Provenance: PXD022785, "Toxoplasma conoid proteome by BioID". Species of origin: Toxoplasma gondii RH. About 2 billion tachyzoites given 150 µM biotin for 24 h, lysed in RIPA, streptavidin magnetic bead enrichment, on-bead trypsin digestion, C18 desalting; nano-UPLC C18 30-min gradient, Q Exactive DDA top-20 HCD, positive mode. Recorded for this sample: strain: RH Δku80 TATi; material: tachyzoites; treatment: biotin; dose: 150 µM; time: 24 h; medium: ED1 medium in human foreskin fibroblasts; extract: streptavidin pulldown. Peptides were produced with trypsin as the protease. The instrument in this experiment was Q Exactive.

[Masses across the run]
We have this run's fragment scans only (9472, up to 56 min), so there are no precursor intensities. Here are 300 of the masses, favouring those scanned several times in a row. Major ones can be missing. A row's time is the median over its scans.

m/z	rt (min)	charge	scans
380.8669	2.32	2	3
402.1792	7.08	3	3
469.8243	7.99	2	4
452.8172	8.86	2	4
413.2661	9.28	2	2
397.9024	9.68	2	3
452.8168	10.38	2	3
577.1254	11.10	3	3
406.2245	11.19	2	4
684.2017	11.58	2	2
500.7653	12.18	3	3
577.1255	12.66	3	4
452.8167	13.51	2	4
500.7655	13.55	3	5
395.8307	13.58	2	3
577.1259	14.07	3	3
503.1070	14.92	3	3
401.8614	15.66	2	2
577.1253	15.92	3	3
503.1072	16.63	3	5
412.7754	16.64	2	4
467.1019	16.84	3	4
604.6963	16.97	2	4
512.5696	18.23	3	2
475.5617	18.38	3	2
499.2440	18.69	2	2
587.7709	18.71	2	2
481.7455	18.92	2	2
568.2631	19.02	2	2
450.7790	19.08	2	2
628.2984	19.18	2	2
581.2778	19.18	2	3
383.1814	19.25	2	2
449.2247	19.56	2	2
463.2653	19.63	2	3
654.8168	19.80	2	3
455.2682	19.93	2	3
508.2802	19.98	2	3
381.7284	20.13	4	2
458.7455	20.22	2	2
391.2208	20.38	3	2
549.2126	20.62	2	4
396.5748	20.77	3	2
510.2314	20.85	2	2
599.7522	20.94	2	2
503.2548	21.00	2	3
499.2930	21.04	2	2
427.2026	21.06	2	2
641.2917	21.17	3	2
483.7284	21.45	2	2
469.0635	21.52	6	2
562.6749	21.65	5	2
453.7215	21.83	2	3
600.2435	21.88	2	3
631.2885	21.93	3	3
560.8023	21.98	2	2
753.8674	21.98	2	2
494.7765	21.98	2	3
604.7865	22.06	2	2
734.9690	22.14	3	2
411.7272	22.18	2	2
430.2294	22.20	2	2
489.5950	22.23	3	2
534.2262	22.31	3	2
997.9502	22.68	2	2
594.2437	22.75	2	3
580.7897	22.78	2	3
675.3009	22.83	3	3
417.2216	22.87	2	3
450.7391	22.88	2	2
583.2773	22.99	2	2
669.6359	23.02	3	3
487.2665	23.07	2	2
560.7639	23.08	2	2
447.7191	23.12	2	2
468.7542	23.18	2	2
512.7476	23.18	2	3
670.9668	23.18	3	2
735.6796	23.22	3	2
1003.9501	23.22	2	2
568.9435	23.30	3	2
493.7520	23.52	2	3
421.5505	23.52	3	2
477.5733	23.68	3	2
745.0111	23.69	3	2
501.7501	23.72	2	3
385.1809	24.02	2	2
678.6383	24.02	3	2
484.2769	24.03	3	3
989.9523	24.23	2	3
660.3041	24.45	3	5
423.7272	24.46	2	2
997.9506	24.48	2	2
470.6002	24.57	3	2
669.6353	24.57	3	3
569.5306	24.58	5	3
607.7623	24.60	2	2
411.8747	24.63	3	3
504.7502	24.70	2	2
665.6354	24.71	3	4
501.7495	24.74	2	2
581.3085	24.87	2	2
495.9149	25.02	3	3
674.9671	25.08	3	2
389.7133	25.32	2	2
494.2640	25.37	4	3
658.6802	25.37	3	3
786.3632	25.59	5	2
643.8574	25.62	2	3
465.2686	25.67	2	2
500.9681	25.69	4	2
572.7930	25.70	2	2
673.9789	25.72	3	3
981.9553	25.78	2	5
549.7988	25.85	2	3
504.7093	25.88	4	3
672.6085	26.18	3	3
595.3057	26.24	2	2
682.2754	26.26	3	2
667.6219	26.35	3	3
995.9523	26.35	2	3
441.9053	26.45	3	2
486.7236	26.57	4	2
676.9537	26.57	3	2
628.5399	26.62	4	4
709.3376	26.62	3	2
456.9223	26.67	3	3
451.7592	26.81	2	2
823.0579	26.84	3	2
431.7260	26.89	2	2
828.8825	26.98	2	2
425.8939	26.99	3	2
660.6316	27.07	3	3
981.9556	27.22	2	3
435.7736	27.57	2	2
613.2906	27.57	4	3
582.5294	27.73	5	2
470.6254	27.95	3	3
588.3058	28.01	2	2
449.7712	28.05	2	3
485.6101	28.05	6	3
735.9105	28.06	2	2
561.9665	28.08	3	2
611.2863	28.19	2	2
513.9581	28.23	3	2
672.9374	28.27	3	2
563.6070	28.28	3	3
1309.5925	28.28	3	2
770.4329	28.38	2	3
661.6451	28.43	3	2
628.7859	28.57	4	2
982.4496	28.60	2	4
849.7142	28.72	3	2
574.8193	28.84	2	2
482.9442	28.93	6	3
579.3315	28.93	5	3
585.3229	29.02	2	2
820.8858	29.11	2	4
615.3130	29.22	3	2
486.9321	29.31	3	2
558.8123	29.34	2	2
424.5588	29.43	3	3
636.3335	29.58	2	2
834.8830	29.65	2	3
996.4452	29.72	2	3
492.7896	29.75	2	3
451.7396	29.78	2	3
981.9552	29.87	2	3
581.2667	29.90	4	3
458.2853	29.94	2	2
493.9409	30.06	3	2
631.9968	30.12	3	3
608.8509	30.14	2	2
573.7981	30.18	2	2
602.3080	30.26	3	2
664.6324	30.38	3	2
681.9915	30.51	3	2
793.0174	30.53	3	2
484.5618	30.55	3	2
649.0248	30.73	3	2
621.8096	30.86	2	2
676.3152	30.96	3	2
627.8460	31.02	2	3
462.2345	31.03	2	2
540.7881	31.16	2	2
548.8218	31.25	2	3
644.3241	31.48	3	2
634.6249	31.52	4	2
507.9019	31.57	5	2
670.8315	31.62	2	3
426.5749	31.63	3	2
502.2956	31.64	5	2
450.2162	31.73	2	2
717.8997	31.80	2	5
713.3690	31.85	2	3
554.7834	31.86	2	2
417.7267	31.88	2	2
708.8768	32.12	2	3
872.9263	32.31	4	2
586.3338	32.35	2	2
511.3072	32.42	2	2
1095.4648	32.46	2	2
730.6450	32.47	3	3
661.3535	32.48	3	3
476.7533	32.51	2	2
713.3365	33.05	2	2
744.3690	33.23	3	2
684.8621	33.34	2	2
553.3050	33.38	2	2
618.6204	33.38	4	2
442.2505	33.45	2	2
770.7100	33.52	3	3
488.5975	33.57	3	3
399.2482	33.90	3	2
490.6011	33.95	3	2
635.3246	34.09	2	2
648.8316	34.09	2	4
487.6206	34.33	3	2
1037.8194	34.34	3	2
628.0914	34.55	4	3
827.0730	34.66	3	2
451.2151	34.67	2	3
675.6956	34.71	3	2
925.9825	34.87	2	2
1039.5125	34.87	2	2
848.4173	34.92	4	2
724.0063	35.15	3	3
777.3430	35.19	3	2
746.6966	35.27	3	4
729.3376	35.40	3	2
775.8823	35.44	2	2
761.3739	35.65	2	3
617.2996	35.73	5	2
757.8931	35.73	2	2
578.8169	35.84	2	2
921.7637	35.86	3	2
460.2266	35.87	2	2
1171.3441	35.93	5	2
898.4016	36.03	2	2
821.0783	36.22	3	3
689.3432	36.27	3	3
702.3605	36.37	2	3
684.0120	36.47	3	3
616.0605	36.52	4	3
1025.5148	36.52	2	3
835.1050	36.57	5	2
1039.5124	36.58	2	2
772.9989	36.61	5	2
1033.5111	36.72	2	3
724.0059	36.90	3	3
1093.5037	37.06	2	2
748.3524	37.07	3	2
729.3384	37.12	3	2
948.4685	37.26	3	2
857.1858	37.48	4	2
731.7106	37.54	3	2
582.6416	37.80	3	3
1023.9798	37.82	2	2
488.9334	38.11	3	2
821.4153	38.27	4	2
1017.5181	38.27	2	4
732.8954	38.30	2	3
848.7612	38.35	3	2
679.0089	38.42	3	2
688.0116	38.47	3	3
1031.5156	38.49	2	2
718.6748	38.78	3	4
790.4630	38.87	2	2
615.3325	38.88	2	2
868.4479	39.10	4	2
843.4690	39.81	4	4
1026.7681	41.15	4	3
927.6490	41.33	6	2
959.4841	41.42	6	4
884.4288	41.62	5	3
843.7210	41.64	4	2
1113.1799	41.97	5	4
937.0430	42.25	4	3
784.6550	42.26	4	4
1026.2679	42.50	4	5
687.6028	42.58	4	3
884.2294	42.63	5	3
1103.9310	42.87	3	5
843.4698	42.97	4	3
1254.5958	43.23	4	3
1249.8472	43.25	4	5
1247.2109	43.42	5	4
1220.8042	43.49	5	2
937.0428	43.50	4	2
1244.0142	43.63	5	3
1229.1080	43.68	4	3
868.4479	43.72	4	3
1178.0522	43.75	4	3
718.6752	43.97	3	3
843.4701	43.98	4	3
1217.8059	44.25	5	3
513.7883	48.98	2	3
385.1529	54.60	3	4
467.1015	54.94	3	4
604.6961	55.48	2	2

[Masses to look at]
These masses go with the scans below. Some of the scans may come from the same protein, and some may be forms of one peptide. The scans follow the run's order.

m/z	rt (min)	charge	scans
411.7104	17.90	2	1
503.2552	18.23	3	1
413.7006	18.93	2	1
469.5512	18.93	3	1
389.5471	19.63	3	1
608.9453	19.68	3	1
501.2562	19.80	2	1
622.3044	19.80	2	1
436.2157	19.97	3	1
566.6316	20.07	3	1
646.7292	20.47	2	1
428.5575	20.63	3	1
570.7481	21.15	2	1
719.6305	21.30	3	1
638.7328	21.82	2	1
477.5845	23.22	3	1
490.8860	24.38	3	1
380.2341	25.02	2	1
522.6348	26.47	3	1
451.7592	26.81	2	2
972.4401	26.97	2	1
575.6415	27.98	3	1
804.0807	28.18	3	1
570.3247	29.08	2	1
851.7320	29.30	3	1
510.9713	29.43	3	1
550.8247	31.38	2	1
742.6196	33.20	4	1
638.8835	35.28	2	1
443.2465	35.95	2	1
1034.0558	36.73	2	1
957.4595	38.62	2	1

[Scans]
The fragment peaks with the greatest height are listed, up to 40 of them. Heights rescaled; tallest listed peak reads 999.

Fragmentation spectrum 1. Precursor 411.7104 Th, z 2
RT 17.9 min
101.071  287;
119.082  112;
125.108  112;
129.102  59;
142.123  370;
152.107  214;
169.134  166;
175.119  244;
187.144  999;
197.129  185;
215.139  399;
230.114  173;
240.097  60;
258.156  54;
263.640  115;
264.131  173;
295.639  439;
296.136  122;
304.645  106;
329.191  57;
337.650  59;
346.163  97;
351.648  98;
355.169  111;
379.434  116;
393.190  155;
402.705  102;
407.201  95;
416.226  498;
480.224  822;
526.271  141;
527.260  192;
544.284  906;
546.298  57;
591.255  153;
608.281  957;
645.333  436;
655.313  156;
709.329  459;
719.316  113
Identified fragments: [(101.071, "Imm-Q"), (175.119, "y1"), (187.144, "a2"), (197.129, "b2-H2O"), (215.139, "b2"), (230.114, "internal-TQ"), (258.156, "y2-CH4SO"), (295.639, "y5-H2O(2+)"), (304.645, "y5(2+)"), (329.191, "y3-CH4SO"), (346.163, "y6-H2O(2+)"), (355.169, "y6(2+)"), (393.190, "y3"), (402.705, "parent-H2O(2+)"), (416.226, "y4-CH4SO"), (480.224, "y4"), (544.284, "y5-CH4SO"), (591.255, "y5-NH3"), (608.281, "y5"), (645.333, "y6-CH4SO"), (709.329, "y6")]
Candidate: LTQSAM(+15.99)R (99%)
From: GAPM1a (BN1205_046950, B9PUL4)

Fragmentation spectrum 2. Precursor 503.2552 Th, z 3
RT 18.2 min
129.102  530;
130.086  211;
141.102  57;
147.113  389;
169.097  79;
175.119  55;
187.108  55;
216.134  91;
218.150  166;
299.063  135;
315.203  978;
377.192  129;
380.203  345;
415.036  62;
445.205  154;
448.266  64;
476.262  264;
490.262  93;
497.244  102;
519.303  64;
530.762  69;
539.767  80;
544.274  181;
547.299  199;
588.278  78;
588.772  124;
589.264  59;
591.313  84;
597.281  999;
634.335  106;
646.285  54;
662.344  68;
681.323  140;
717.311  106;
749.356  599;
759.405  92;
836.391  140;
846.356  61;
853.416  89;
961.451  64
Identified fragments: [(129.102, "y1-H2O"), (130.086, "y1-NH3"), (141.102, "internal-PA-CO"), (147.113, "y1"), (169.097, "internal-PA"), (216.134, "internal-SK"), (218.150, "y2"), (315.203, "y3"), (377.192, "b3"), (380.203, "y7(2+)"), (445.205, "internal-DSKN"), (448.266, "a4"), (476.262, "b4"), (519.303, "a5"), (530.762, "b10-H2O(2+)"), (539.767, "b10(2+)"), (544.274, "y5"), (547.299, "b5"), (588.278, "b11-H2O(2+)"), (588.772, "b11-NH3(2+)"), (597.281, "b11(2+)"), (634.335, "b6"), (681.323, "b13(2+)"), (749.356, "b7"), (759.405, "y7"), (836.391, "b8"), (961.451, "y9")]
Candidate: RGYVASDSKNDPAK (99%)
From: Elongation factor 1-alpha (BN1205_013060, A0A0F7US18)
Another precursor seems to contribute: SSREEGAEATGSQAK (3+), giving y5 490.262, y6 591.313, y7 662.344, b7 717.311, b8 846.356

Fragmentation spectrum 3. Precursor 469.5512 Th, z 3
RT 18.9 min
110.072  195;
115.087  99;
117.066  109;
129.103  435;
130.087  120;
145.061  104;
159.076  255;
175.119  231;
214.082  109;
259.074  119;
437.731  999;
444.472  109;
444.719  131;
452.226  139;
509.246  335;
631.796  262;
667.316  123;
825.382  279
Identified fragments: [(110.072, "Imm-H"), (117.066, "a2"), (145.061, "b2"), (159.076, "internal-SA"), (175.119, "y1"), (214.082, "b3-H2O"), (452.226, "y4"), (509.246, "y5"), (631.796, "y14(2+)"), (667.316, "y7"), (825.382, "y9")]
Candidate: GSSAAAHSASAGGYGR (90%)
From: AP2 domain transcription factor AP2XI-5 (TGVEG_216220, A0A125YFX1)

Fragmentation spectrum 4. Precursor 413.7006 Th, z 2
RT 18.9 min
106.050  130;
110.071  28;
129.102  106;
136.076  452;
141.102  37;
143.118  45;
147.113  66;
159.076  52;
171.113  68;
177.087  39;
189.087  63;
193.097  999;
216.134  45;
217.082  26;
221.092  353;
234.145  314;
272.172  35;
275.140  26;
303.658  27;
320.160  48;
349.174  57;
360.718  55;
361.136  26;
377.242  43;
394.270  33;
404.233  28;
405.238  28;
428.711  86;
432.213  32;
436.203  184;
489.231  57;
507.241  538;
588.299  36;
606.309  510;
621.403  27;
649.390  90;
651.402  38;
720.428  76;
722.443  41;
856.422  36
Identified fragments: [(129.102, "y1-H2O"), (136.076, "Imm-Y"), (143.118, "internal-VA-CO"), (147.113, "y1"), (159.076, "internal-AS"), (171.113, "internal-VA"), (193.097, "a2"), (216.134, "y2-H2O"), (221.092, "b2"), (234.145, "y2"), (303.658, "y6(2+)"), (320.160, "b3"), (349.174, "y3"), (361.136, "internal-ASDS"), (436.203, "y4"), (489.231, "y5-H2O"), (507.241, "y5"), (588.299, "y6-H2O"), (606.309, "y6")]
Candidate: GYVASDSK (99%)
From: Elongation factor 1-alpha (BN1205_013060, A0A0F7US18)

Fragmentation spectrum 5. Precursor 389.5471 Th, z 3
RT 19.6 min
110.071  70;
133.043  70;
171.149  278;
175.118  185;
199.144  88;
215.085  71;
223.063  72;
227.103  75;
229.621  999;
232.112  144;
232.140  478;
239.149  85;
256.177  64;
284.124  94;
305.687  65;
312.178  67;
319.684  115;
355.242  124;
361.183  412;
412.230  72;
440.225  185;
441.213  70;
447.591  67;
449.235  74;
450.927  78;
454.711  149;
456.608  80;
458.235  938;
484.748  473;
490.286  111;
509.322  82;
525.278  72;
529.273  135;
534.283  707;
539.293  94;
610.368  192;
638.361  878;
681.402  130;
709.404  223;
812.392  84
Identified fragments: [(171.149, "a2"), (175.118, "y1"), (199.144, "b2"), (227.103, "internal-PE"), (229.621, "y4(2+)"), (232.140, "y2"), (256.177, "internal-VR"), (284.124, "internal-PGE"), (319.684, "b6(2+)"), (355.242, "b3"), (361.183, "y3"), (440.225, "y4-H2O"), (441.213, "y4-NH3"), (458.235, "y4"), (484.748, "y9(2+)"), (509.322, "b5"), (525.278, "y10-H2O(2+)"), (529.273, "y5"), (534.283, "y10(2+)"), (610.368, "a6"), (638.361, "b6"), (681.402, "a7"), (709.404, "b7"), (812.392, "y8")]
Candidate: VVRPGEAPEGR (99%)
From: GAPM1a (BN1205_046950, B9PUL4)

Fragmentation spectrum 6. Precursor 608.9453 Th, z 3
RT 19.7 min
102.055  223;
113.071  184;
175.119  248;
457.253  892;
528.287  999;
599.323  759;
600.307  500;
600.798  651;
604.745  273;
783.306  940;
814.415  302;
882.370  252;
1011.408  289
Identified fragments: [(102.055, "Imm-E"), (175.119, "y1"), (457.253, "y4"), (528.287, "y5"), (599.323, "y6"), (604.745, "b14-H2O(2+)"), (783.306, "b10"), (814.415, "y8"), (882.370, "b11"), (1011.408, "b12")]
Candidate: HAGGGSSGGDVENTAAPQGR (90%)
From: Amine-terminal region of chorein, A TM vesicle-mediated sorter (BN1205_023690, B9Q4U1)

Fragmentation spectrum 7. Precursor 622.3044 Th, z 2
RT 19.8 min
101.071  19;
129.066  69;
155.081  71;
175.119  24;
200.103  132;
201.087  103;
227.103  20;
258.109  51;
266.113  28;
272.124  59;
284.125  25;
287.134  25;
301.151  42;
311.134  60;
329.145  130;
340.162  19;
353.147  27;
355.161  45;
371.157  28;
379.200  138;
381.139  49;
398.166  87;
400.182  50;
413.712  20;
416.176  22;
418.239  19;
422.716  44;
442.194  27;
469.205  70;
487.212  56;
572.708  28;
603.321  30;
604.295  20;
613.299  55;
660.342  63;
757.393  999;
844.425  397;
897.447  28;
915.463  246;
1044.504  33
Identified fragments: [(101.071, "a2"), (129.066, "b2"), (155.081, "internal-PG"), (175.119, "y1"), (200.103, "b3"), (201.087, "internal-AE"), (258.109, "internal-GAE"), (272.124, "internal-AEA"), (301.151, "a4"), (311.134, "b4-H2O"), (329.145, "b4"), (340.162, "internal-PGGQ"), (379.200, "y8(2+)"), (400.182, "b5"), (413.712, "y9-H2O(2+)"), (418.239, "y4"), (422.716, "y9(2+)"), (469.205, "b6-H2O"), (487.212, "b6"), (603.321, "y6"), (613.299, "parent-H2O(2+)"), (660.342, "y7"), (757.393, "y8"), (844.425, "y9"), (897.447, "y10-H2O"), (915.463, "y10"), (1044.504, "y11")]
Candidate: AGAEASPGGQSGVR (99%)
From: Dihydrolipoamide acyltransferase, putative (BN1205_033060, A0A0F7USG9)

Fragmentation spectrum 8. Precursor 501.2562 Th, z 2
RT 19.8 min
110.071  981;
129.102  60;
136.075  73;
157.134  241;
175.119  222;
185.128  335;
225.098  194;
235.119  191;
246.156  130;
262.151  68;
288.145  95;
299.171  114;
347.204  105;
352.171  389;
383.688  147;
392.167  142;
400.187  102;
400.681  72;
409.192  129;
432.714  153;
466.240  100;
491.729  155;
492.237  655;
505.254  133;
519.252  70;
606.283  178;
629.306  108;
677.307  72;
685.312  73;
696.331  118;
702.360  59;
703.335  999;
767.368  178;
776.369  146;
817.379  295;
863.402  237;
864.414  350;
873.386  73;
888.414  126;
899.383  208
Identified fragments: [(157.134, "a2"), (175.119, "y1"), (185.128, "b2"), (262.151, "y2"), (299.171, "b3"), (352.171, "y6(2+)"), (400.187, "y7-H2O(2+)"), (400.681, "y7-NH3(2+)"), (409.192, "y7(2+)"), (519.252, "y4"), (606.283, "y5"), (703.335, "y6"), (817.379, "y7"), (888.414, "y8")]
Candidate: LANPSEQSR (99%)
From: Citrate synthase (TGVEG_263130, B9QP05)

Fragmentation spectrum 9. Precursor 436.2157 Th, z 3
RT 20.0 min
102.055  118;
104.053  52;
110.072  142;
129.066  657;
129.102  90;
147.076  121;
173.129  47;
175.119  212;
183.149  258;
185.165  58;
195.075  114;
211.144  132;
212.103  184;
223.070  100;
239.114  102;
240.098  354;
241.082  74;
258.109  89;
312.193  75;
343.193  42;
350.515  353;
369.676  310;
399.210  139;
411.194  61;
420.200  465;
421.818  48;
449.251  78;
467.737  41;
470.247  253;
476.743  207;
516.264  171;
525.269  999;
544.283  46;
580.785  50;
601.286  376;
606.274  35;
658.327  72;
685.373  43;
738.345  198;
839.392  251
Identified fragments: [(102.055, "a1"), (104.053, "Imm-M"), (110.072, "Imm-H"), (175.119, "y1"), (183.149, "internal-PL-CO"), (211.144, "internal-PL"), (239.114, "internal-TH"), (240.098, "b2-H2O"), (241.082, "b2-NH3"), (258.109, "b2"), (312.193, "internal-PLT"), (350.515, "y9(3+)"), (369.676, "y6(2+)"), (399.210, "y3"), (411.194, "y7-H2O(2+)"), (420.200, "y7(2+)"), (449.251, "internal-PLTH"), (467.737, "y8-H2O(2+)"), (470.247, "y4"), (476.743, "y8(2+)"), (516.264, "y9-H2O(2+)"), (525.269, "y9(2+)"), (580.785, "y10-NH3(2+)"), (601.286, "y5"), (738.345, "y6"), (839.392, "y7")]
Candidate: EQPLTHMASHR (99%)
From: 1-acyl-sn-glycerol-3-phosphate acyltransferase,putative (BN1205_090430, B9PPK8)

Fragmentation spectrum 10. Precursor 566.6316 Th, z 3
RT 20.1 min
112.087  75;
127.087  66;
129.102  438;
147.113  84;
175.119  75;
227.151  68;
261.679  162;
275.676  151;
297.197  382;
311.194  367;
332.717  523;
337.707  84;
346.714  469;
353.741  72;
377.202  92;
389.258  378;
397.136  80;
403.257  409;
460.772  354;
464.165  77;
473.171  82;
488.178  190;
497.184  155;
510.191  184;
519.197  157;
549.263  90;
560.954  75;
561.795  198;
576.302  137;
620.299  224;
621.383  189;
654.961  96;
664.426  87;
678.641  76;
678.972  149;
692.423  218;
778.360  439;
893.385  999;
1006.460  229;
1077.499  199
Identified fragments: [(112.087, "Imm-R-NH3"), (129.102, "y1-H2O"), (147.113, "y1"), (275.676, "b5(2+)"), (311.194, "b6(2+)"), (337.707, "b7-H2O(2+)"), (346.714, "b7(2+)"), (377.202, "y3"), (403.257, "b8(2+)"), (460.772, "b9(2+)"), (560.954, "parent-NH3(3+)"), (561.795, "b11(2+)"), (576.302, "y5"), (621.383, "b6"), (664.426, "a7"), (692.423, "b7"), (778.360, "y7"), (893.385, "y8"), (1006.460, "y9"), (1077.499, "y10")]
Candidate: RKPPAAALDSDAQTEK (99%)
From: C2 domain-containing protein (TGRH88_035780, A0A7J6K7L0)

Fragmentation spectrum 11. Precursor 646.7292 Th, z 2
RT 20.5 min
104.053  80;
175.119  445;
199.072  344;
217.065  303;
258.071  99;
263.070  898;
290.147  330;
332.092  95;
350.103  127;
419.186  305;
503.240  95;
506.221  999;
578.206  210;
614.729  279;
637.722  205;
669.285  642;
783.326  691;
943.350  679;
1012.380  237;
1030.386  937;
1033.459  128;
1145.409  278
Identified fragments: [(104.053, "Imm-M"), (175.119, "y1"), (199.072, "b2-CH4SO"), (263.070, "b2"), (290.147, "y2"), (332.092, "b3-H2O"), (350.103, "b3"), (419.186, "y3"), (506.221, "y4"), (614.729, "parent-CH4SO(2+)"), (637.722, "parent-H2O(2+)"), (669.285, "y5"), (783.326, "y6"), (943.350, "y7"), (1012.380, "y8-H2O"), (1030.386, "y8"), (1145.409, "y9")]
Candidate: M(+15.99)DSC(+57.02)NYSEDR (99%)
From: Elongation factor 1-alpha (BN1205_013060, A0A0F7US18)

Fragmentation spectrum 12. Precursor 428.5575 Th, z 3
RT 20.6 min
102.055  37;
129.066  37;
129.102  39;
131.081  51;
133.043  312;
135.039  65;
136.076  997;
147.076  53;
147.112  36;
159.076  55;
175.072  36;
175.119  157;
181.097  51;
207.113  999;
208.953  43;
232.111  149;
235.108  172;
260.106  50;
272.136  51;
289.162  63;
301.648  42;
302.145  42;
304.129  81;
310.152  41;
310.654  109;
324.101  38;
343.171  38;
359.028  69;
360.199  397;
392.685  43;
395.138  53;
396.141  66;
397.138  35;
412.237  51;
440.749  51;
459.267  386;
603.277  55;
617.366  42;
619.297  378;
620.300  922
Identified fragments: [(102.055, "Imm-E"), (129.102, "y1-H2O"), (147.076, "a2"), (147.112, "y1"), (175.072, "b2"), (412.237, "y7(2+)"), (440.749, "y8(2+)")]
Candidate: SSSAAGPTEHVIK (45%); else something unlisted (55%)
From: Dihydrolipoamide acyltransferase, putative (BN1205_033060, A0A0F7USG9), if the peptide is right

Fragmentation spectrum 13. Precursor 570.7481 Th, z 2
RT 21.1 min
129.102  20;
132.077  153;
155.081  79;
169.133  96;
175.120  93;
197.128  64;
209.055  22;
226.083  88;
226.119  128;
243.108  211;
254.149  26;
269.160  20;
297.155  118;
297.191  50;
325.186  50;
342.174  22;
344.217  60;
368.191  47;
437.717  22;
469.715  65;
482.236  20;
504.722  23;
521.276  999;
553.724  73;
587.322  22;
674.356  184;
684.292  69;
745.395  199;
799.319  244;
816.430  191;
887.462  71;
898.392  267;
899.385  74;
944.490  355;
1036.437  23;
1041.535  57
Identified fragments: [(175.120, "y1"), (226.083, "b2-NH3"), (243.108, "b2"), (342.174, "b3"), (482.236, "y4"), (504.722, "y9-H2O(2+)"), (684.292, "y6"), (799.319, "y7"), (898.392, "y8")]
Candidate: NQVDDSSGYR (99%)
From: AP2 domain transcription factor AP2XI-5 (TGVEG_216220, A0A125YFX1)
Another precursor seems to contribute: VPGAAASNQAVR (2+), giving b2 197.128, b3 254.149, b4 325.186, y5 587.322, y6 674.356, y7 745.395, y8 816.430, y9 887.462, y10 944.490, y11 1041.535

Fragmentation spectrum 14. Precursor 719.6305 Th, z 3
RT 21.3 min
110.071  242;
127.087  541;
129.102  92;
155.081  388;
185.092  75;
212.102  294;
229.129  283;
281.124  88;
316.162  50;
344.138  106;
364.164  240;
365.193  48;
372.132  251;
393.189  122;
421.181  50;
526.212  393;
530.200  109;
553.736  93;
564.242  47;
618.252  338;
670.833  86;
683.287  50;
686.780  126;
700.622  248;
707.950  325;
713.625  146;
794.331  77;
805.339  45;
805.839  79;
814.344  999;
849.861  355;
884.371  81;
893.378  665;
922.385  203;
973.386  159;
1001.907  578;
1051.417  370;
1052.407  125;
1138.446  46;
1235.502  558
Identified fragments: [(110.071, "Imm-H"), (127.087, "a2"), (129.102, "y1-H2O"), (155.081, "b2"), (185.092, "internal-PS"), (212.102, "b3"), (344.138, "a4"), (364.164, "y3"), (372.132, "b4"), (393.189, "internal-PASH"), (526.212, "y9(2+)"), (530.200, "b6"), (553.736, "b12(2+)"), (564.242, "y5"), (618.252, "y11(2+)"), (686.780, "y12(2+)"), (700.622, "y20(3+)"), (713.625, "parent-H2O(3+)"), (794.331, "y7"), (805.339, "y15-H2O(2+)"), (805.839, "y15-H2O(2+) isotope"), (814.344, "y15(2+)"), (849.861, "y16(2+)"), (884.371, "y17-H2O(2+)"), (893.378, "y17(2+)"), (922.385, "b10"), (973.386, "y18(2+)"), (1001.907, "y19(2+)"), (1051.417, "y9"), (1138.446, "y10"), (1235.502, "y11")]
Candidate: GPGC(+57.02)SAPASHPSPC(+57.02)TEAEC(+57.02)GK (99%)
From: M16 family peptidase, putative (BN1205_017120, A0A0F7UYU2)

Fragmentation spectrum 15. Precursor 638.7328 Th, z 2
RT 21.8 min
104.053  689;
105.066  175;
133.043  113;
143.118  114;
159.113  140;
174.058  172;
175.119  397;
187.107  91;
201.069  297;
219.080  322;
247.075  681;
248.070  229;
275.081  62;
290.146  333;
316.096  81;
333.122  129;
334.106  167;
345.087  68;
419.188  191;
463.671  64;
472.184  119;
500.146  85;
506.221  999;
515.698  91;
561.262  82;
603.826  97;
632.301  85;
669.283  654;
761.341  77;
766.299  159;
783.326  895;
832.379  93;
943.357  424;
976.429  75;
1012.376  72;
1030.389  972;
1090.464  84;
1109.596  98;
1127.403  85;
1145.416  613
Compared with scan 11, the neutral mass is about 15.99 Da lighter. Shared peaks include that scan's y2, y3, y4, y5, y6, y7, y8 and y9. Shifted by that mass: that scan's b2 to 247.075, b3 to 334.106.
Identified fragments: [(104.053, "Imm-M"), (133.043, "Imm-C(cam)"), (175.119, "y1"), (219.080, "a2"), (247.075, "b2"), (248.070, "internal-SC(+57.02)"), (275.081, "internal-C(+57.02)N"), (290.146, "y2"), (316.096, "b3-H2O"), (334.106, "b3"), (419.188, "y3"), (463.671, "y7-NH3(2+)"), (472.184, "y7(2+)"), (506.221, "y4"), (515.698, "y8(2+)"), (669.283, "y5"), (766.299, "y6-NH3"), (783.326, "y6"), (943.357, "y7"), (1012.376, "y8-H2O"), (1030.389, "y8"), (1127.403, "y9-H2O"), (1145.416, "y9")]
Candidate: MDSC(+57.02)NYSEDR (99%)
From: Elongation factor 1-alpha (BN1205_013060, A0A0F7US18)

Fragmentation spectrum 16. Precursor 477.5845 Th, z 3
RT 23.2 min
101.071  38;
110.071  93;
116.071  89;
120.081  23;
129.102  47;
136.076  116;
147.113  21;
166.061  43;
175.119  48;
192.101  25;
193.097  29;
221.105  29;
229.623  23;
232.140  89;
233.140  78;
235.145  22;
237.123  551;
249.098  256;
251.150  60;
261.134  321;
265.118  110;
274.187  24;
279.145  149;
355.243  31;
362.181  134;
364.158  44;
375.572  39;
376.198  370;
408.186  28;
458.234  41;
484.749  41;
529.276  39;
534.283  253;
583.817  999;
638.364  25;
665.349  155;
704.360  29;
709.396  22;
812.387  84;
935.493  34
Compared with scan 5, this peptide measures about 264.11 Da heavier. Recurring here: that scan's y1, y2, y4, y4(2+), y5, y8, y9(2+) and y10(2+).
Identified fragments: [(136.076, "Imm-Y"), (175.119, "y1"), (221.105, "y4-NH3(2+)"), (229.623, "y4(2+)"), (232.140, "y2"), (237.123, "a2"), (265.118, "b2"), (355.243, "internal-VVR"), (458.234, "y4"), (484.749, "y9(2+)"), (529.276, "y5"), (534.283, "y10(2+)"), (583.817, "y11(2+)"), (665.349, "y12(2+)"), (812.387, "y8")]
Candidate: TYVVRPGEAPEGR (99%)
From: GAPM1a (BN1205_046950, B9PUL4)

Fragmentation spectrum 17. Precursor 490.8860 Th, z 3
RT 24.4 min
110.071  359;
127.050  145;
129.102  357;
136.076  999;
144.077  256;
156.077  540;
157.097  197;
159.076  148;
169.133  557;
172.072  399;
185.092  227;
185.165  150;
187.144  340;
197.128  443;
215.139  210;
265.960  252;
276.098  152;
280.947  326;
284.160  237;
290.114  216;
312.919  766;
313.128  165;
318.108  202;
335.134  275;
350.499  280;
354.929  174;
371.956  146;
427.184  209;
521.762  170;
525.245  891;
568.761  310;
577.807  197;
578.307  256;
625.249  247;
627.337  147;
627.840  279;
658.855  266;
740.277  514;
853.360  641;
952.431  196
Identified fragments: [(110.071, "Imm-H"), (136.076, "Imm-Y"), (144.077, "a2"), (156.077, "y1"), (157.097, "internal-SP-CO"), (169.133, "internal-PV-CO"), (172.072, "b2"), (185.092, "internal-SP"), (197.128, "internal-PV"), (284.160, "internal-SPV"), (313.128, "y5(2+)"), (318.108, "b3-NH3"), (335.134, "b3"), (427.184, "y7(2+)"), (525.245, "y9(2+)"), (568.761, "y10(2+)"), (625.249, "y5"), (740.277, "y6"), (853.360, "y7"), (952.431, "y8")]
Candidate: NGYSPVIDC(+57.02)HTAH (99%)
From: Elongation factor 1-alpha (BN1205_013060, A0A0F7US18)

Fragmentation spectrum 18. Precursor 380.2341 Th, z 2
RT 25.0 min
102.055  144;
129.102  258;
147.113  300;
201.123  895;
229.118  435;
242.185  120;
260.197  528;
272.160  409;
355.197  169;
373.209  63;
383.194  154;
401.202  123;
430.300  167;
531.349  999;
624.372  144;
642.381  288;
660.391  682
Identified fragments: [(102.055, "Imm-E"), (129.102, "y1-H2O"), (147.113, "y1"), (201.123, "a2"), (229.118, "b2"), (242.185, "y2-H2O"), (260.197, "y2"), (272.160, "internal-TGI"), (401.202, "internal-ETGI"), (430.300, "y4"), (531.349, "y5"), (642.381, "y6-H2O"), (660.391, "y6")]
Candidate: VETGILK (98%)
From: Elongation factor 1-alpha (BN1205_013060, A0A0F7US18)

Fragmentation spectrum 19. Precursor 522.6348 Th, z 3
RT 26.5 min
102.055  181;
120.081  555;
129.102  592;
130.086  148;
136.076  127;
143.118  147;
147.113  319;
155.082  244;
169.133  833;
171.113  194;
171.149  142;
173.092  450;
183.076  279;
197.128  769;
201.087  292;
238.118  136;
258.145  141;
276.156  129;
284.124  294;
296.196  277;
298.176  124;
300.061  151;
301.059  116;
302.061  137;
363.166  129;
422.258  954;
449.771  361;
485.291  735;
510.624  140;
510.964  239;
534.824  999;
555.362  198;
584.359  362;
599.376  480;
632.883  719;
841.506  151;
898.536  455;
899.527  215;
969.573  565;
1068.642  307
Identified fragments: [(102.055, "a1"), (129.102, "y1-H2O"), (130.086, "y1-NH3"), (143.118, "internal-VA-CO"), (147.113, "y1"), (169.133, "internal-PV-CO"), (171.113, "internal-VA"), (173.092, "a2"), (183.076, "b2-H2O"), (197.128, "internal-PV"), (201.087, "b2"), (258.145, "y2-H2O"), (276.156, "y2"), (284.124, "b3-H2O"), (296.196, "internal-PVV"), (298.176, "internal-TPV"), (422.258, "y13(3+)"), (449.771, "y9(2+)"), (485.291, "y10(2+)"), (534.824, "y11(2+)"), (584.359, "y12(2+)"), (599.376, "y5"), (632.883, "y13(2+)"), (841.506, "y8"), (898.536, "y9"), (969.573, "y10"), (1068.642, "y11")]
Candidate: EATPVVAGGGKPLLEK (99%)
From: M16 family peptidase, putative (BN1205_017120, A0A0F7UYU2)

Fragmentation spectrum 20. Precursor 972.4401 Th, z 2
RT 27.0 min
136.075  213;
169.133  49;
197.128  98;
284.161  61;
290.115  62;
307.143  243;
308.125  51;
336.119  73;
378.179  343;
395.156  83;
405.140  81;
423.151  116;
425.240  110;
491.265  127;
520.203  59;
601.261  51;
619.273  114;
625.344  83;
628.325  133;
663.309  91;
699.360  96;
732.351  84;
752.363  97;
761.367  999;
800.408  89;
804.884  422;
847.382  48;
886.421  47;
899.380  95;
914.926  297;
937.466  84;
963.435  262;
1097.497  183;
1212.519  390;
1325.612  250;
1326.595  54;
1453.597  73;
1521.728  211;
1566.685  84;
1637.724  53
Identified fragments: [(136.075, "Imm-Y"), (169.133, "internal-PV-CO"), (197.128, "internal-PV"), (284.161, "internal-SPV"), (290.115, "y2-NH3"), (307.143, "y2"), (308.125, "a3"), (336.119, "b3"), (378.179, "y3"), (395.156, "a4"), (405.140, "b4-H2O"), (423.151, "b4"), (425.240, "internal-PVID"), (491.265, "y4"), (520.203, "b5"), (601.261, "b6-H2O"), (619.273, "b6"), (628.325, "y5"), (663.309, "y11(2+)"), (699.360, "y6"), (732.351, "b7"), (752.363, "y13-H2O(2+)"), (761.367, "y13(2+)"), (800.408, "y7"), (804.884, "y14(2+)"), (847.382, "b8"), (886.421, "y15(2+)"), (899.380, "b16(2+)"), (914.926, "y16(2+)"), (937.466, "y8"), (963.435, "parent-H2O(2+)"), (1097.497, "y9"), (1212.519, "y10"), (1325.612, "y11"), (1521.728, "y13"), (1566.685, "b14"), (1637.724, "b15")]
Candidate: N(+0.98)GYSPVIDC(+57.02)HTAHIAC(+57.02)K (99%)
From: Elongation factor 1-alpha (BN1205_013060, A0A0F7US18)

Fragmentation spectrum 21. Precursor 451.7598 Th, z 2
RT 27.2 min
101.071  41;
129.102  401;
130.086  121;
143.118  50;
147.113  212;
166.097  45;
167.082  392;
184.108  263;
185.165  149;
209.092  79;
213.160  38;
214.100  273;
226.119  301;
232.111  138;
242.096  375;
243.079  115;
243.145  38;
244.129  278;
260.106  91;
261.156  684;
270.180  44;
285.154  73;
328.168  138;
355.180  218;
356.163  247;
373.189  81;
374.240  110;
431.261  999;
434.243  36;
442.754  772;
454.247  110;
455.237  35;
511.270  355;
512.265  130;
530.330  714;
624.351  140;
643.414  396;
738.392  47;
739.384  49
Identified fragments: [(101.071, "a1"), (129.102, "y1-H2O"), (130.086, "y1-NH3"), (147.113, "y1"), (185.165, "internal-IV-CO"), (213.160, "internal-IV"), (232.111, "a2"), (242.096, "b2-H2O"), (243.079, "b2-NH3"), (243.145, "y2-H2O"), (244.129, "y2-NH3"), (260.106, "b2"), (261.156, "y2"), (270.180, "internal-IVG"), (285.154, "internal-GIN"), (355.180, "b3-H2O"), (356.163, "b3-NH3"), (373.189, "b3"), (374.240, "y3"), (431.261, "y4"), (442.754, "parent-H2O(2+)"), (454.247, "b4-H2O"), (455.237, "b4-NH3"), (511.270, "b5-H2O"), (530.330, "y5"), (624.351, "b6-H2O"), (643.414, "y6"), (738.392, "b7-H2O"), (739.384, "b7-NH3")]
Candidate: QMIVGINK (99%)
From: Elongation factor 1-alpha (BN1205_013060, A0A0F7US18)

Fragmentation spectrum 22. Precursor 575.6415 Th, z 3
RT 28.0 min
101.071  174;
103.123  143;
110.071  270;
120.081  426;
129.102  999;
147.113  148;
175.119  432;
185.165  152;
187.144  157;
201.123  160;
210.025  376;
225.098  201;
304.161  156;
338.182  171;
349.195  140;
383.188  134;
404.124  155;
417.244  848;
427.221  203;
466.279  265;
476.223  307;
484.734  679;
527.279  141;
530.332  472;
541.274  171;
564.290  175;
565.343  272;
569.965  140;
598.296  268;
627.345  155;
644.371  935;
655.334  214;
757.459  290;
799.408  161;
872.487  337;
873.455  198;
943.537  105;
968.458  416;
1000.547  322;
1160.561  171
Identified fragments: [(110.071, "Imm-H"), (175.119, "y1"), (201.123, "internal-LS"), (225.098, "internal-SH"), (304.161, "y2"), (338.182, "internal-LSH"), (383.188, "b7-NH3(2+)"), (404.124, "internal-C(+57.02)GAD"), (417.244, "y3"), (427.221, "b8(2+)"), (466.279, "b4"), (476.223, "b9-NH3(2+)"), (484.734, "b9(2+)"), (530.332, "y4"), (541.274, "b10(2+)"), (565.343, "b5"), (569.965, "parent-NH3(3+)"), (598.296, "b11(2+)"), (627.345, "y5-NH3"), (644.371, "y5"), (757.459, "y6"), (872.487, "y7"), (943.537, "y8"), (968.458, "b9"), (1000.547, "y9"), (1160.561, "y10")]
Candidate: KLSHVC(+57.02)GADLNILER (99%)
From: KH domain-containing protein (BN1205_061360, A0A0F7V9W8)

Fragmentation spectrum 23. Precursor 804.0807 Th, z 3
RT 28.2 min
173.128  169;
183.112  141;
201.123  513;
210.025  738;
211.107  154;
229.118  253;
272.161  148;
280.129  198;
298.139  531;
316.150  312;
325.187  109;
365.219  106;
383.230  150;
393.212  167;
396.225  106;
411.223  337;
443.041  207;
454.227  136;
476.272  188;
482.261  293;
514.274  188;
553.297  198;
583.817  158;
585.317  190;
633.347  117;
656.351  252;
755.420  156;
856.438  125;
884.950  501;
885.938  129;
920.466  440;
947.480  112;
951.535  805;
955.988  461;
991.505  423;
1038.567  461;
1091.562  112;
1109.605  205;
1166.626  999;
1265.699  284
Identified fragments: [(201.123, "a2"), (211.107, "b2-H2O"), (229.118, "b2"), (272.161, "internal-SIA"), (298.139, "b3-H2O"), (316.150, "b3"), (383.230, "internal-SPVV"), (411.223, "b4-H2O"), (476.272, "y9(2+)"), (482.261, "b5-H2O"), (514.274, "y4"), (553.297, "b6-H2O"), (583.817, "y12(2+)"), (633.347, "y13(2+)"), (656.351, "y6"), (755.420, "y7"), (856.438, "y18(2+)"), (884.950, "y19(2+)"), (920.466, "y20(2+)"), (947.480, "y21-NH3(2+)"), (951.535, "y9"), (955.988, "y21(2+)"), (991.505, "y22(2+)"), (1038.567, "y10"), (1091.562, "y24(2+)"), (1109.605, "y11"), (1166.626, "y12"), (1265.699, "y13")]
Candidate: EVSIAAAGSNSSAVGASPVVAAHTTR (99%)
From: Dihydrolipoamide acyltransferase, putative (BN1205_033060, A0A0F7USG9)

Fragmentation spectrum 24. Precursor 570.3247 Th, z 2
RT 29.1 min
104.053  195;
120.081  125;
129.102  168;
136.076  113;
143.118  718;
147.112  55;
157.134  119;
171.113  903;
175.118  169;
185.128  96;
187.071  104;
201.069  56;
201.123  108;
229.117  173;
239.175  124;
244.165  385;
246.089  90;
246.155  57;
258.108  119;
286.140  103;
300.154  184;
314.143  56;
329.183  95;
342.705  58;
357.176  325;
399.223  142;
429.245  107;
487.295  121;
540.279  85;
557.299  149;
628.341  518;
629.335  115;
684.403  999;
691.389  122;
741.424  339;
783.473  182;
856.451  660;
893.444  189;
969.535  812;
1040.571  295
Identified fragments: [(129.102, "y1-H2O"), (143.118, "a2"), (147.112, "y1"), (157.134, "internal-AL-CO"), (171.113, "b2"), (185.128, "internal-AL"), (201.123, "internal-LD-CO"), (229.117, "internal-LD"), (244.165, "y2"), (300.154, "internal-ALD"), (314.143, "internal-AQN"), (399.223, "b4"), (429.245, "y4"), (540.279, "y5-NH3"), (557.299, "y5"), (628.341, "y6"), (741.424, "y7"), (856.451, "y8"), (969.535, "y9"), (1040.571, "y10")]
Candidate: VALDLAQNAPK (99%)
From: Citrate synthase (TGVEG_263130, B9QP05)

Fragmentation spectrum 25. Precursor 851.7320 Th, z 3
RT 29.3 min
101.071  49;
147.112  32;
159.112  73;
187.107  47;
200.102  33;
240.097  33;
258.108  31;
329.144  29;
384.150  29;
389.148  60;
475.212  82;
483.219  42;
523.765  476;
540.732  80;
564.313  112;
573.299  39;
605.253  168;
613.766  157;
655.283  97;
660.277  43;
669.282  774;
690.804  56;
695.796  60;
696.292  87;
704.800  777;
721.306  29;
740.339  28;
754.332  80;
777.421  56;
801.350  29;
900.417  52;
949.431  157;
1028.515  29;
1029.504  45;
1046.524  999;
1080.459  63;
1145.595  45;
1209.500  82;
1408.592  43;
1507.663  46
Identified fragments: [(101.071, "Imm-Q"), (147.112, "y1"), (159.112, "a2"), (187.107, "b2"), (200.102, "internal-QA"), (240.097, "internal-EQ-H2O"), (258.108, "internal-EQ"), (329.144, "internal-EQA"), (384.150, "internal-PGDN"), (389.148, "internal-MEQ"), (475.212, "b8(2+)"), (483.219, "internal-PGDNV"), (523.765, "y10(2+)"), (540.732, "b9(2+)"), (564.313, "y5"), (573.299, "y11(2+)"), (605.253, "b10(2+)"), (660.277, "b11-H2O(2+)"), (669.282, "b11(2+)"), (695.796, "b12-H2O(2+)"), (696.292, "b12-NH3(2+)"), (704.800, "b12(2+)"), (721.306, "b6"), (754.332, "b13(2+)"), (777.421, "y7"), (1028.515, "y10-H2O"), (1029.504, "y10-NH3"), (1046.524, "y10"), (1080.459, "b9"), (1145.595, "y11"), (1209.500, "b10"), (1408.592, "b12"), (1507.663, "b13")]
Candidate: SVEMHHEVMEQAVPGDNVGFNVK (99%)
From: Elongation factor 1-alpha (BN1205_013060, A0A0F7US18)

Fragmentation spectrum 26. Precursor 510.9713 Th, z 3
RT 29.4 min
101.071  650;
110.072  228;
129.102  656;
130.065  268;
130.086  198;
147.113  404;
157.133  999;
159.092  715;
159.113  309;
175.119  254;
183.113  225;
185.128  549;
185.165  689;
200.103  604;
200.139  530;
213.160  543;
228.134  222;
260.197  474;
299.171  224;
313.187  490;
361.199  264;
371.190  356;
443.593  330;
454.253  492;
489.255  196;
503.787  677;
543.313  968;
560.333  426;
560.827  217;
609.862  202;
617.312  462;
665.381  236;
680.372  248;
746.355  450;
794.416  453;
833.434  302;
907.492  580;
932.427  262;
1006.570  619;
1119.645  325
Identified fragments: [(101.071, "Imm-Q"), (110.072, "Imm-H"), (129.102, "y1-H2O"), (130.086, "y1-NH3"), (147.113, "y1"), (157.133, "a2"), (185.128, "b2"), (185.165, "internal-VI-CO"), (200.103, "internal-AQ"), (200.139, "internal-QV-CO"), (213.160, "internal-VI"), (228.134, "internal-QV"), (260.197, "y2"), (299.171, "internal-AQV"), (313.187, "b3"), (454.253, "y8(2+)"), (503.787, "y9(2+)"), (543.313, "y5"), (560.333, "y10(2+)"), (609.862, "y11(2+)"), (665.381, "y12-NH3(2+)"), (680.372, "y6"), (794.416, "y7"), (907.492, "y8"), (1006.570, "y9"), (1119.645, "y10")]
Candidate: LAQVIVLNHPGEIK (99%)
From: Elongation factor 1-alpha (BN1205_013060, A0A0F7US18)

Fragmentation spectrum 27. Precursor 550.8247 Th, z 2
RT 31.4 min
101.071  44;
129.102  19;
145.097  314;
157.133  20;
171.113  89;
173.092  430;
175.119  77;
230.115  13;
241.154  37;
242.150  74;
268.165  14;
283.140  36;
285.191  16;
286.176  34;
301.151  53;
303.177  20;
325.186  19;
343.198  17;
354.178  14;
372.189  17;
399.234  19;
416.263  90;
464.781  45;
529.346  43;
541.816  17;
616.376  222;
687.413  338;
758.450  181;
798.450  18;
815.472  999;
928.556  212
Identified fragments: [(101.071, "Imm-Q"), (145.097, "a2"), (171.113, "internal-IG"), (173.092, "b2"), (175.119, "y1"), (230.115, "internal-AAS"), (242.150, "internal-LQ"), (268.165, "b3-H2O"), (286.176, "b3"), (303.177, "y2"), (325.186, "b4-H2O"), (343.198, "b4"), (399.234, "y3-NH3"), (416.263, "y3"), (464.781, "y9(2+)"), (529.346, "y4"), (541.816, "parent-H2O(2+)"), (616.376, "y5"), (687.413, "y6"), (758.450, "y7"), (798.450, "y8-NH3"), (815.472, "y8"), (928.556, "y9")]
Candidate: TAIGAASLLQR (99%)
From: Alba 2 (BN1205_071020, B9PQI5)

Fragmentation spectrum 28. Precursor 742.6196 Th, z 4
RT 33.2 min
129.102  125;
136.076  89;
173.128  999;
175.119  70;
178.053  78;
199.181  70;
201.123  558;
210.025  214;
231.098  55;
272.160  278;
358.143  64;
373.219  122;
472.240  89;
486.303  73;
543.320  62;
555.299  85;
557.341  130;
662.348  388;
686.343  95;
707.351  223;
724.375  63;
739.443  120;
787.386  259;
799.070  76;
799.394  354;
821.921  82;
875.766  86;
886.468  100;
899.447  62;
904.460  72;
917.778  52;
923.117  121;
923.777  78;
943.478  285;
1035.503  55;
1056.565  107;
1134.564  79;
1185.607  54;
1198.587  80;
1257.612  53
Identified fragments: [(173.128, "a2"), (175.119, "y1"), (201.123, "b2"), (231.098, "internal-TE"), (272.160, "b3"), (358.143, "internal-PME"), (472.240, "y9(2+)"), (555.299, "y5"), (686.343, "y6"), (707.351, "y13(2+)"), (787.386, "y7"), (799.070, "y23(3+)"), (799.394, "y15(2+)"), (875.766, "y25(3+)"), (886.468, "y8"), (899.447, "y26(3+)"), (904.460, "y17(2+)"), (923.117, "y27(3+)"), (943.478, "y9"), (1056.565, "y10"), (1185.607, "y11"), (1198.587, "b24-NH3(2+)"), (1257.612, "b13")]
Candidate: SLAATEGASDEKPIPSPMELGVTMSHGVR (99%)
From: M16 family peptidase, putative (BN1205_017120, A0A0F7UYU2)

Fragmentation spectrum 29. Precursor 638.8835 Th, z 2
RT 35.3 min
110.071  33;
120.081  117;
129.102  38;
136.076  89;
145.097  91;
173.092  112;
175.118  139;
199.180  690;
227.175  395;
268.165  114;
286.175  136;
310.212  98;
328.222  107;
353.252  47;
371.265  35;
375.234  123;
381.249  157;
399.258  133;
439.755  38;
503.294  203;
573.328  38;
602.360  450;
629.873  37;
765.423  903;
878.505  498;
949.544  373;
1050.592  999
Identified fragments: [(136.076, "Imm-Y"), (145.097, "internal-TA-CO"), (173.092, "internal-TA"), (175.118, "y1"), (199.180, "a2"), (227.175, "b2"), (268.165, "internal-LTA-H2O"), (286.175, "internal-LTA"), (310.212, "b3-H2O"), (328.222, "b3"), (371.265, "a4"), (375.234, "y3"), (381.249, "b4-H2O"), (399.258, "b4"), (439.755, "y7(2+)"), (503.294, "y4"), (602.360, "y5"), (629.873, "parent-H2O(2+)"), (765.423, "y6"), (878.505, "y7"), (949.544, "y8"), (1050.592, "y9")]
Candidate: ILTALYVQSLR (99%)
From: M16 family peptidase, putative (BN1205_017120, A0A0F7UYU2)

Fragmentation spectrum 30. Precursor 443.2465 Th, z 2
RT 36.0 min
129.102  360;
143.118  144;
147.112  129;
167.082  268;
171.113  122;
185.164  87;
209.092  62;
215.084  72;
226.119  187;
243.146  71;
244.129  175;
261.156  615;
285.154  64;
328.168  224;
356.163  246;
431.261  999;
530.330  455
Compared with scan 21, the neutral mass is about 17.03 Da lighter. Shared peaks include scan 21's y1, y2, y4 and y5. Shifted by that mass: that scan's b3 to 356.163.
Identified fragments: [(129.102, "y1-H2O"), (143.118, "internal-GI-CO"), (147.112, "y1"), (171.113, "internal-GI"), (215.084, "a2"), (243.146, "y2-H2O"), (244.129, "y2-NH3"), (261.156, "y2"), (285.154, "internal-GIN"), (328.168, "a3"), (356.163, "b3"), (431.261, "y4"), (530.330, "y5")]
Candidate: (-17.03)-QMIVGINK (99%)
From: Elongation factor 1-alpha (BN1205_013060, A0A0F7US18)

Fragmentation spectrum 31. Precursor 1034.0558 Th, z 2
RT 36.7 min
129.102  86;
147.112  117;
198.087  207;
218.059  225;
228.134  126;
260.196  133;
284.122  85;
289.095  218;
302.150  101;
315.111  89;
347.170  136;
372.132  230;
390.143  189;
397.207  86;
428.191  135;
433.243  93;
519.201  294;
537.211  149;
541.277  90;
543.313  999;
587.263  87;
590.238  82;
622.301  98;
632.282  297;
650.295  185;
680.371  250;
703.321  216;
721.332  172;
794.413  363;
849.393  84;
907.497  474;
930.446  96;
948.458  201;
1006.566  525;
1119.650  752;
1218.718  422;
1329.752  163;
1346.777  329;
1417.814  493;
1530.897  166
Against scan 26, the neutral mass is about 536.20 Da heavier. The peaks in common include that scan's y1, y2, y5, y6, y7, y8, y9 and y10. Shifted by that mass: that scan's b2 to 721.332 (b7 here), b3 to 849.393 (b8 here).
Identified fragments: [(129.102, "y1-H2O"), (147.112, "y1"), (218.059, "b2"), (228.134, "internal-QV"), (260.196, "y2"), (284.122, "internal-PGE"), (289.095, "b3"), (372.132, "b4-H2O"), (390.143, "b4"), (397.207, "internal-PGEI"), (433.243, "internal-ATFL"), (519.201, "b5-H2O"), (537.211, "b5"), (543.313, "y5"), (622.301, "a6"), (632.282, "b6-H2O"), (650.295, "b6"), (680.371, "y6"), (703.321, "b7-H2O"), (721.332, "b7"), (794.413, "y7"), (849.393, "b8"), (907.497, "y8"), (930.446, "b9-H2O"), (948.458, "b9"), (1006.566, "y9"), (1119.650, "y10"), (1218.718, "y11"), (1329.752, "y12-NH3"), (1346.777, "y12"), (1417.814, "y13"), (1530.897, "y14")]
Candidate: GC(+57.02)ATFLAQVIVLNHPGEIK (99%)
From: Elongation factor 1-alpha (BN1205_013060, A0A0F7US18)

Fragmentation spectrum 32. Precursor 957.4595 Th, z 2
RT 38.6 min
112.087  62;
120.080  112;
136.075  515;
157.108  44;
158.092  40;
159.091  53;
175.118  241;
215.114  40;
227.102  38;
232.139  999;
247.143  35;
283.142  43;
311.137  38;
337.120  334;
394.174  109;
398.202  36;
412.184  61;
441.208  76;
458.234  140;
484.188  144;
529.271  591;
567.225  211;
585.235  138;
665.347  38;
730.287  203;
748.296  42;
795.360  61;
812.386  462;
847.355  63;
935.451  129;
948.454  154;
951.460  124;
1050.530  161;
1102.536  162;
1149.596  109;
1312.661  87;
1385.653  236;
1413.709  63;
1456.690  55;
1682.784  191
Compared with scan 16, the neutral mass is about 483.17 Da heavier. Recurring here: that scan's y1, y2, y4, y5, y8 and y12(2+). Shifted by that mass: that scan's b2 to 748.296 (b5 here).
Identified fragments: [(112.087, "Imm-R-NH3"), (120.080, "Imm-F"), (136.075, "Imm-Y"), (157.108, "y1-H2O"), (158.092, "y1-NH3"), (175.118, "y1"), (215.114, "y2-NH3"), (227.102, "internal-PE"), (232.139, "y2"), (283.142, "internal-YF-CO"), (311.137, "internal-YF"), (337.120, "b2"), (394.174, "internal-YFT-H2O"), (412.184, "internal-YFT"), (441.208, "y4-NH3"), (458.234, "y4"), (484.188, "b3"), (529.271, "y5"), (567.225, "b4-H2O"), (585.235, "b4"), (665.347, "y12(2+)"), (730.287, "b5-H2O"), (748.296, "b5"), (795.360, "y8-NH3"), (812.386, "y8"), (948.454, "parent-H2O(2+)"), (951.460, "y9-NH3"), (1050.530, "y10-NH3"), (1102.536, "b8"), (1149.596, "y11-NH3"), (1312.661, "y12-NH3"), (1385.653, "b11"), (1413.709, "y13-NH3"), (1456.690, "b12"), (1682.784, "b14")]
Candidate: (+42.01)-MYFTYVVRPGEAPEGR (99%)
From: GAPM1a (BN1205_046950, B9PUL4)

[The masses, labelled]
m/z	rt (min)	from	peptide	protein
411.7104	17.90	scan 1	LTQSAM(+15.99)R	GAPM1a (B9PUL4)
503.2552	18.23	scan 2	RGYVASDSKNDPAK	Elongation factor 1-alpha (A0A0F7US18)
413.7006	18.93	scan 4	GYVASDSK	Elongation factor 1-alpha (A0A0F7US18)
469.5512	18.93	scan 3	GSSAAAHSASAGGYGR	AP2 domain transcription factor AP2XI-5 (A0A125YFX1)
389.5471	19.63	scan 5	VVRPGEAPEGR	GAPM1a (B9PUL4)
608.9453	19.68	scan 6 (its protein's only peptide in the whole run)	HAGGGSSGGDVENTAAPQGR	Amine-terminal region of chorein, A TM vesicle-mediated sorter (B9Q4U1) (rests on one peptide)
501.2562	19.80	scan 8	LANPSEQSR	Citrate synthase (B9QP05)
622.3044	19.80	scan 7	AGAEASPGGQSGVR	Dihydrolipoamide acyltransferase, putative (A0A0F7USG9)
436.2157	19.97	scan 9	EQPLTHMASHR	1-acyl-sn-glycerol-3-phosphate acyltransferase,putative (B9PPK8)
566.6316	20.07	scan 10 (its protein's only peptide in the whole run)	RKPPAAALDSDAQTEK	C2 domain-containing protein (A0A7J6K7L0) (rests on one peptide)
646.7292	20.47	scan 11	M(+15.99)DSC(+57.02)NYSEDR	Elongation factor 1-alpha (A0A0F7US18)
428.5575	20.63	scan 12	SSSAAGPTEHVIK (only a guess)	Dihydrolipoamide acyltransferase, putative (A0A0F7USG9), if the peptide is right
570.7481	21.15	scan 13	NQVDDSSGYR	AP2 domain transcription factor AP2XI-5 (A0A125YFX1)
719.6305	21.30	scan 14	GPGC(+57.02)SAPASHPSPC(+57.02)TEAEC(+57.02)GK	M16 family peptidase, putative (A0A0F7UYU2)
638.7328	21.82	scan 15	MDSC(+57.02)NYSEDR	Elongation factor 1-alpha (A0A0F7US18)
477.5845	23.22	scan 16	TYVVRPGEAPEGR	GAPM1a (B9PUL4)
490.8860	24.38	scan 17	NGYSPVIDC(+57.02)HTAH	Elongation factor 1-alpha (A0A0F7US18)
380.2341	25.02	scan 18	VETGILK	Elongation factor 1-alpha (A0A0F7US18)
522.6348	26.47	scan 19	EATPVVAGGGKPLLEK	M16 family peptidase, putative (A0A0F7UYU2)
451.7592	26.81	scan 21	QMIVGINK	Elongation factor 1-alpha (A0A0F7US18)
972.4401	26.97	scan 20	N(+0.98)GYSPVIDC(+57.02)HTAHIAC(+57.02)K	Elongation factor 1-alpha (A0A0F7US18)
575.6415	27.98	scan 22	KLSHVC(+57.02)GADLNILER	KH domain-containing protein (A0A0F7V9W8)
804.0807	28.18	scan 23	EVSIAAAGSNSSAVGASPVVAAHTTR	Dihydrolipoamide acyltransferase, putative (A0A0F7USG9)
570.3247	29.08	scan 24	VALDLAQNAPK	Citrate synthase (B9QP05)
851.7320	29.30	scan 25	SVEMHHEVMEQAVPGDNVGFNVK	Elongation factor 1-alpha (A0A0F7US18)
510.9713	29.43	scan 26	LAQVIVLNHPGEIK	Elongation factor 1-alpha (A0A0F7US18)
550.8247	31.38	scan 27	TAIGAASLLQR	Alba 2 (B9PQI5)
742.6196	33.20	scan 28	SLAATEGASDEKPIPSPMELGVTMSHGVR	M16 family peptidase, putative (A0A0F7UYU2)
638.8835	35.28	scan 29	ILTALYVQSLR	M16 family peptidase, putative (A0A0F7UYU2)
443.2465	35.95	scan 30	(-17.03)-QMIVGINK	Elongation factor 1-alpha (A0A0F7US18)
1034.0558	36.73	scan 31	GC(+57.02)ATFLAQVIVLNHPGEIK	Elongation factor 1-alpha (A0A0F7US18)
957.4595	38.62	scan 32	(+42.01)-MYFTYVVRPGEAPEGR	GAPM1a (B9PUL4)

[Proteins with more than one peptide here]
- Scans 1, 5, 16 and 32: 4 peptides of GAPM1a (BN1205_046950, B9PUL4). These scans cover residues 1-16 and 258-264 of its 305 residues.
- Scans 2, 4, 11, 15, 17, 18, 20, 21, 25, 26, 30 and 31: 10 peptides of Elongation factor 1-alpha (BN1205_013060, A0A0F7US18). These scans cover residues 147-164, 253-259, 277-299 and 308-357 of its 448 residues.
- Scans 3 and 13: 2 peptides of AP2 domain transcription factor AP2XI-5 (TGVEG_216220, A0A125YFX1). These scans cover residues 843-868 of its 868 residues.
- Scans 7 and 23: 2 peptides of Dihydrolipoamide acyltransferase, putative (BN1205_033060, A0A0F7USG9). These scans cover residues 326-339 and 351-376 of its 470 residues. Scan 12 may belong here too.
- Scans 8 and 24: 2 peptides of Citrate synthase (TGVEG_263130, B9QP05). These scans cover residues 506-516 and 609-617 of its 620 residues.
- Scans 14, 19, 28 and 29: 4 peptides of M16 family peptidase, putative (BN1205_017120, A0A0F7UYU2). These scans cover residues 592-602, 662-690, 769-784 and 1362-1382 of its 1620 residues.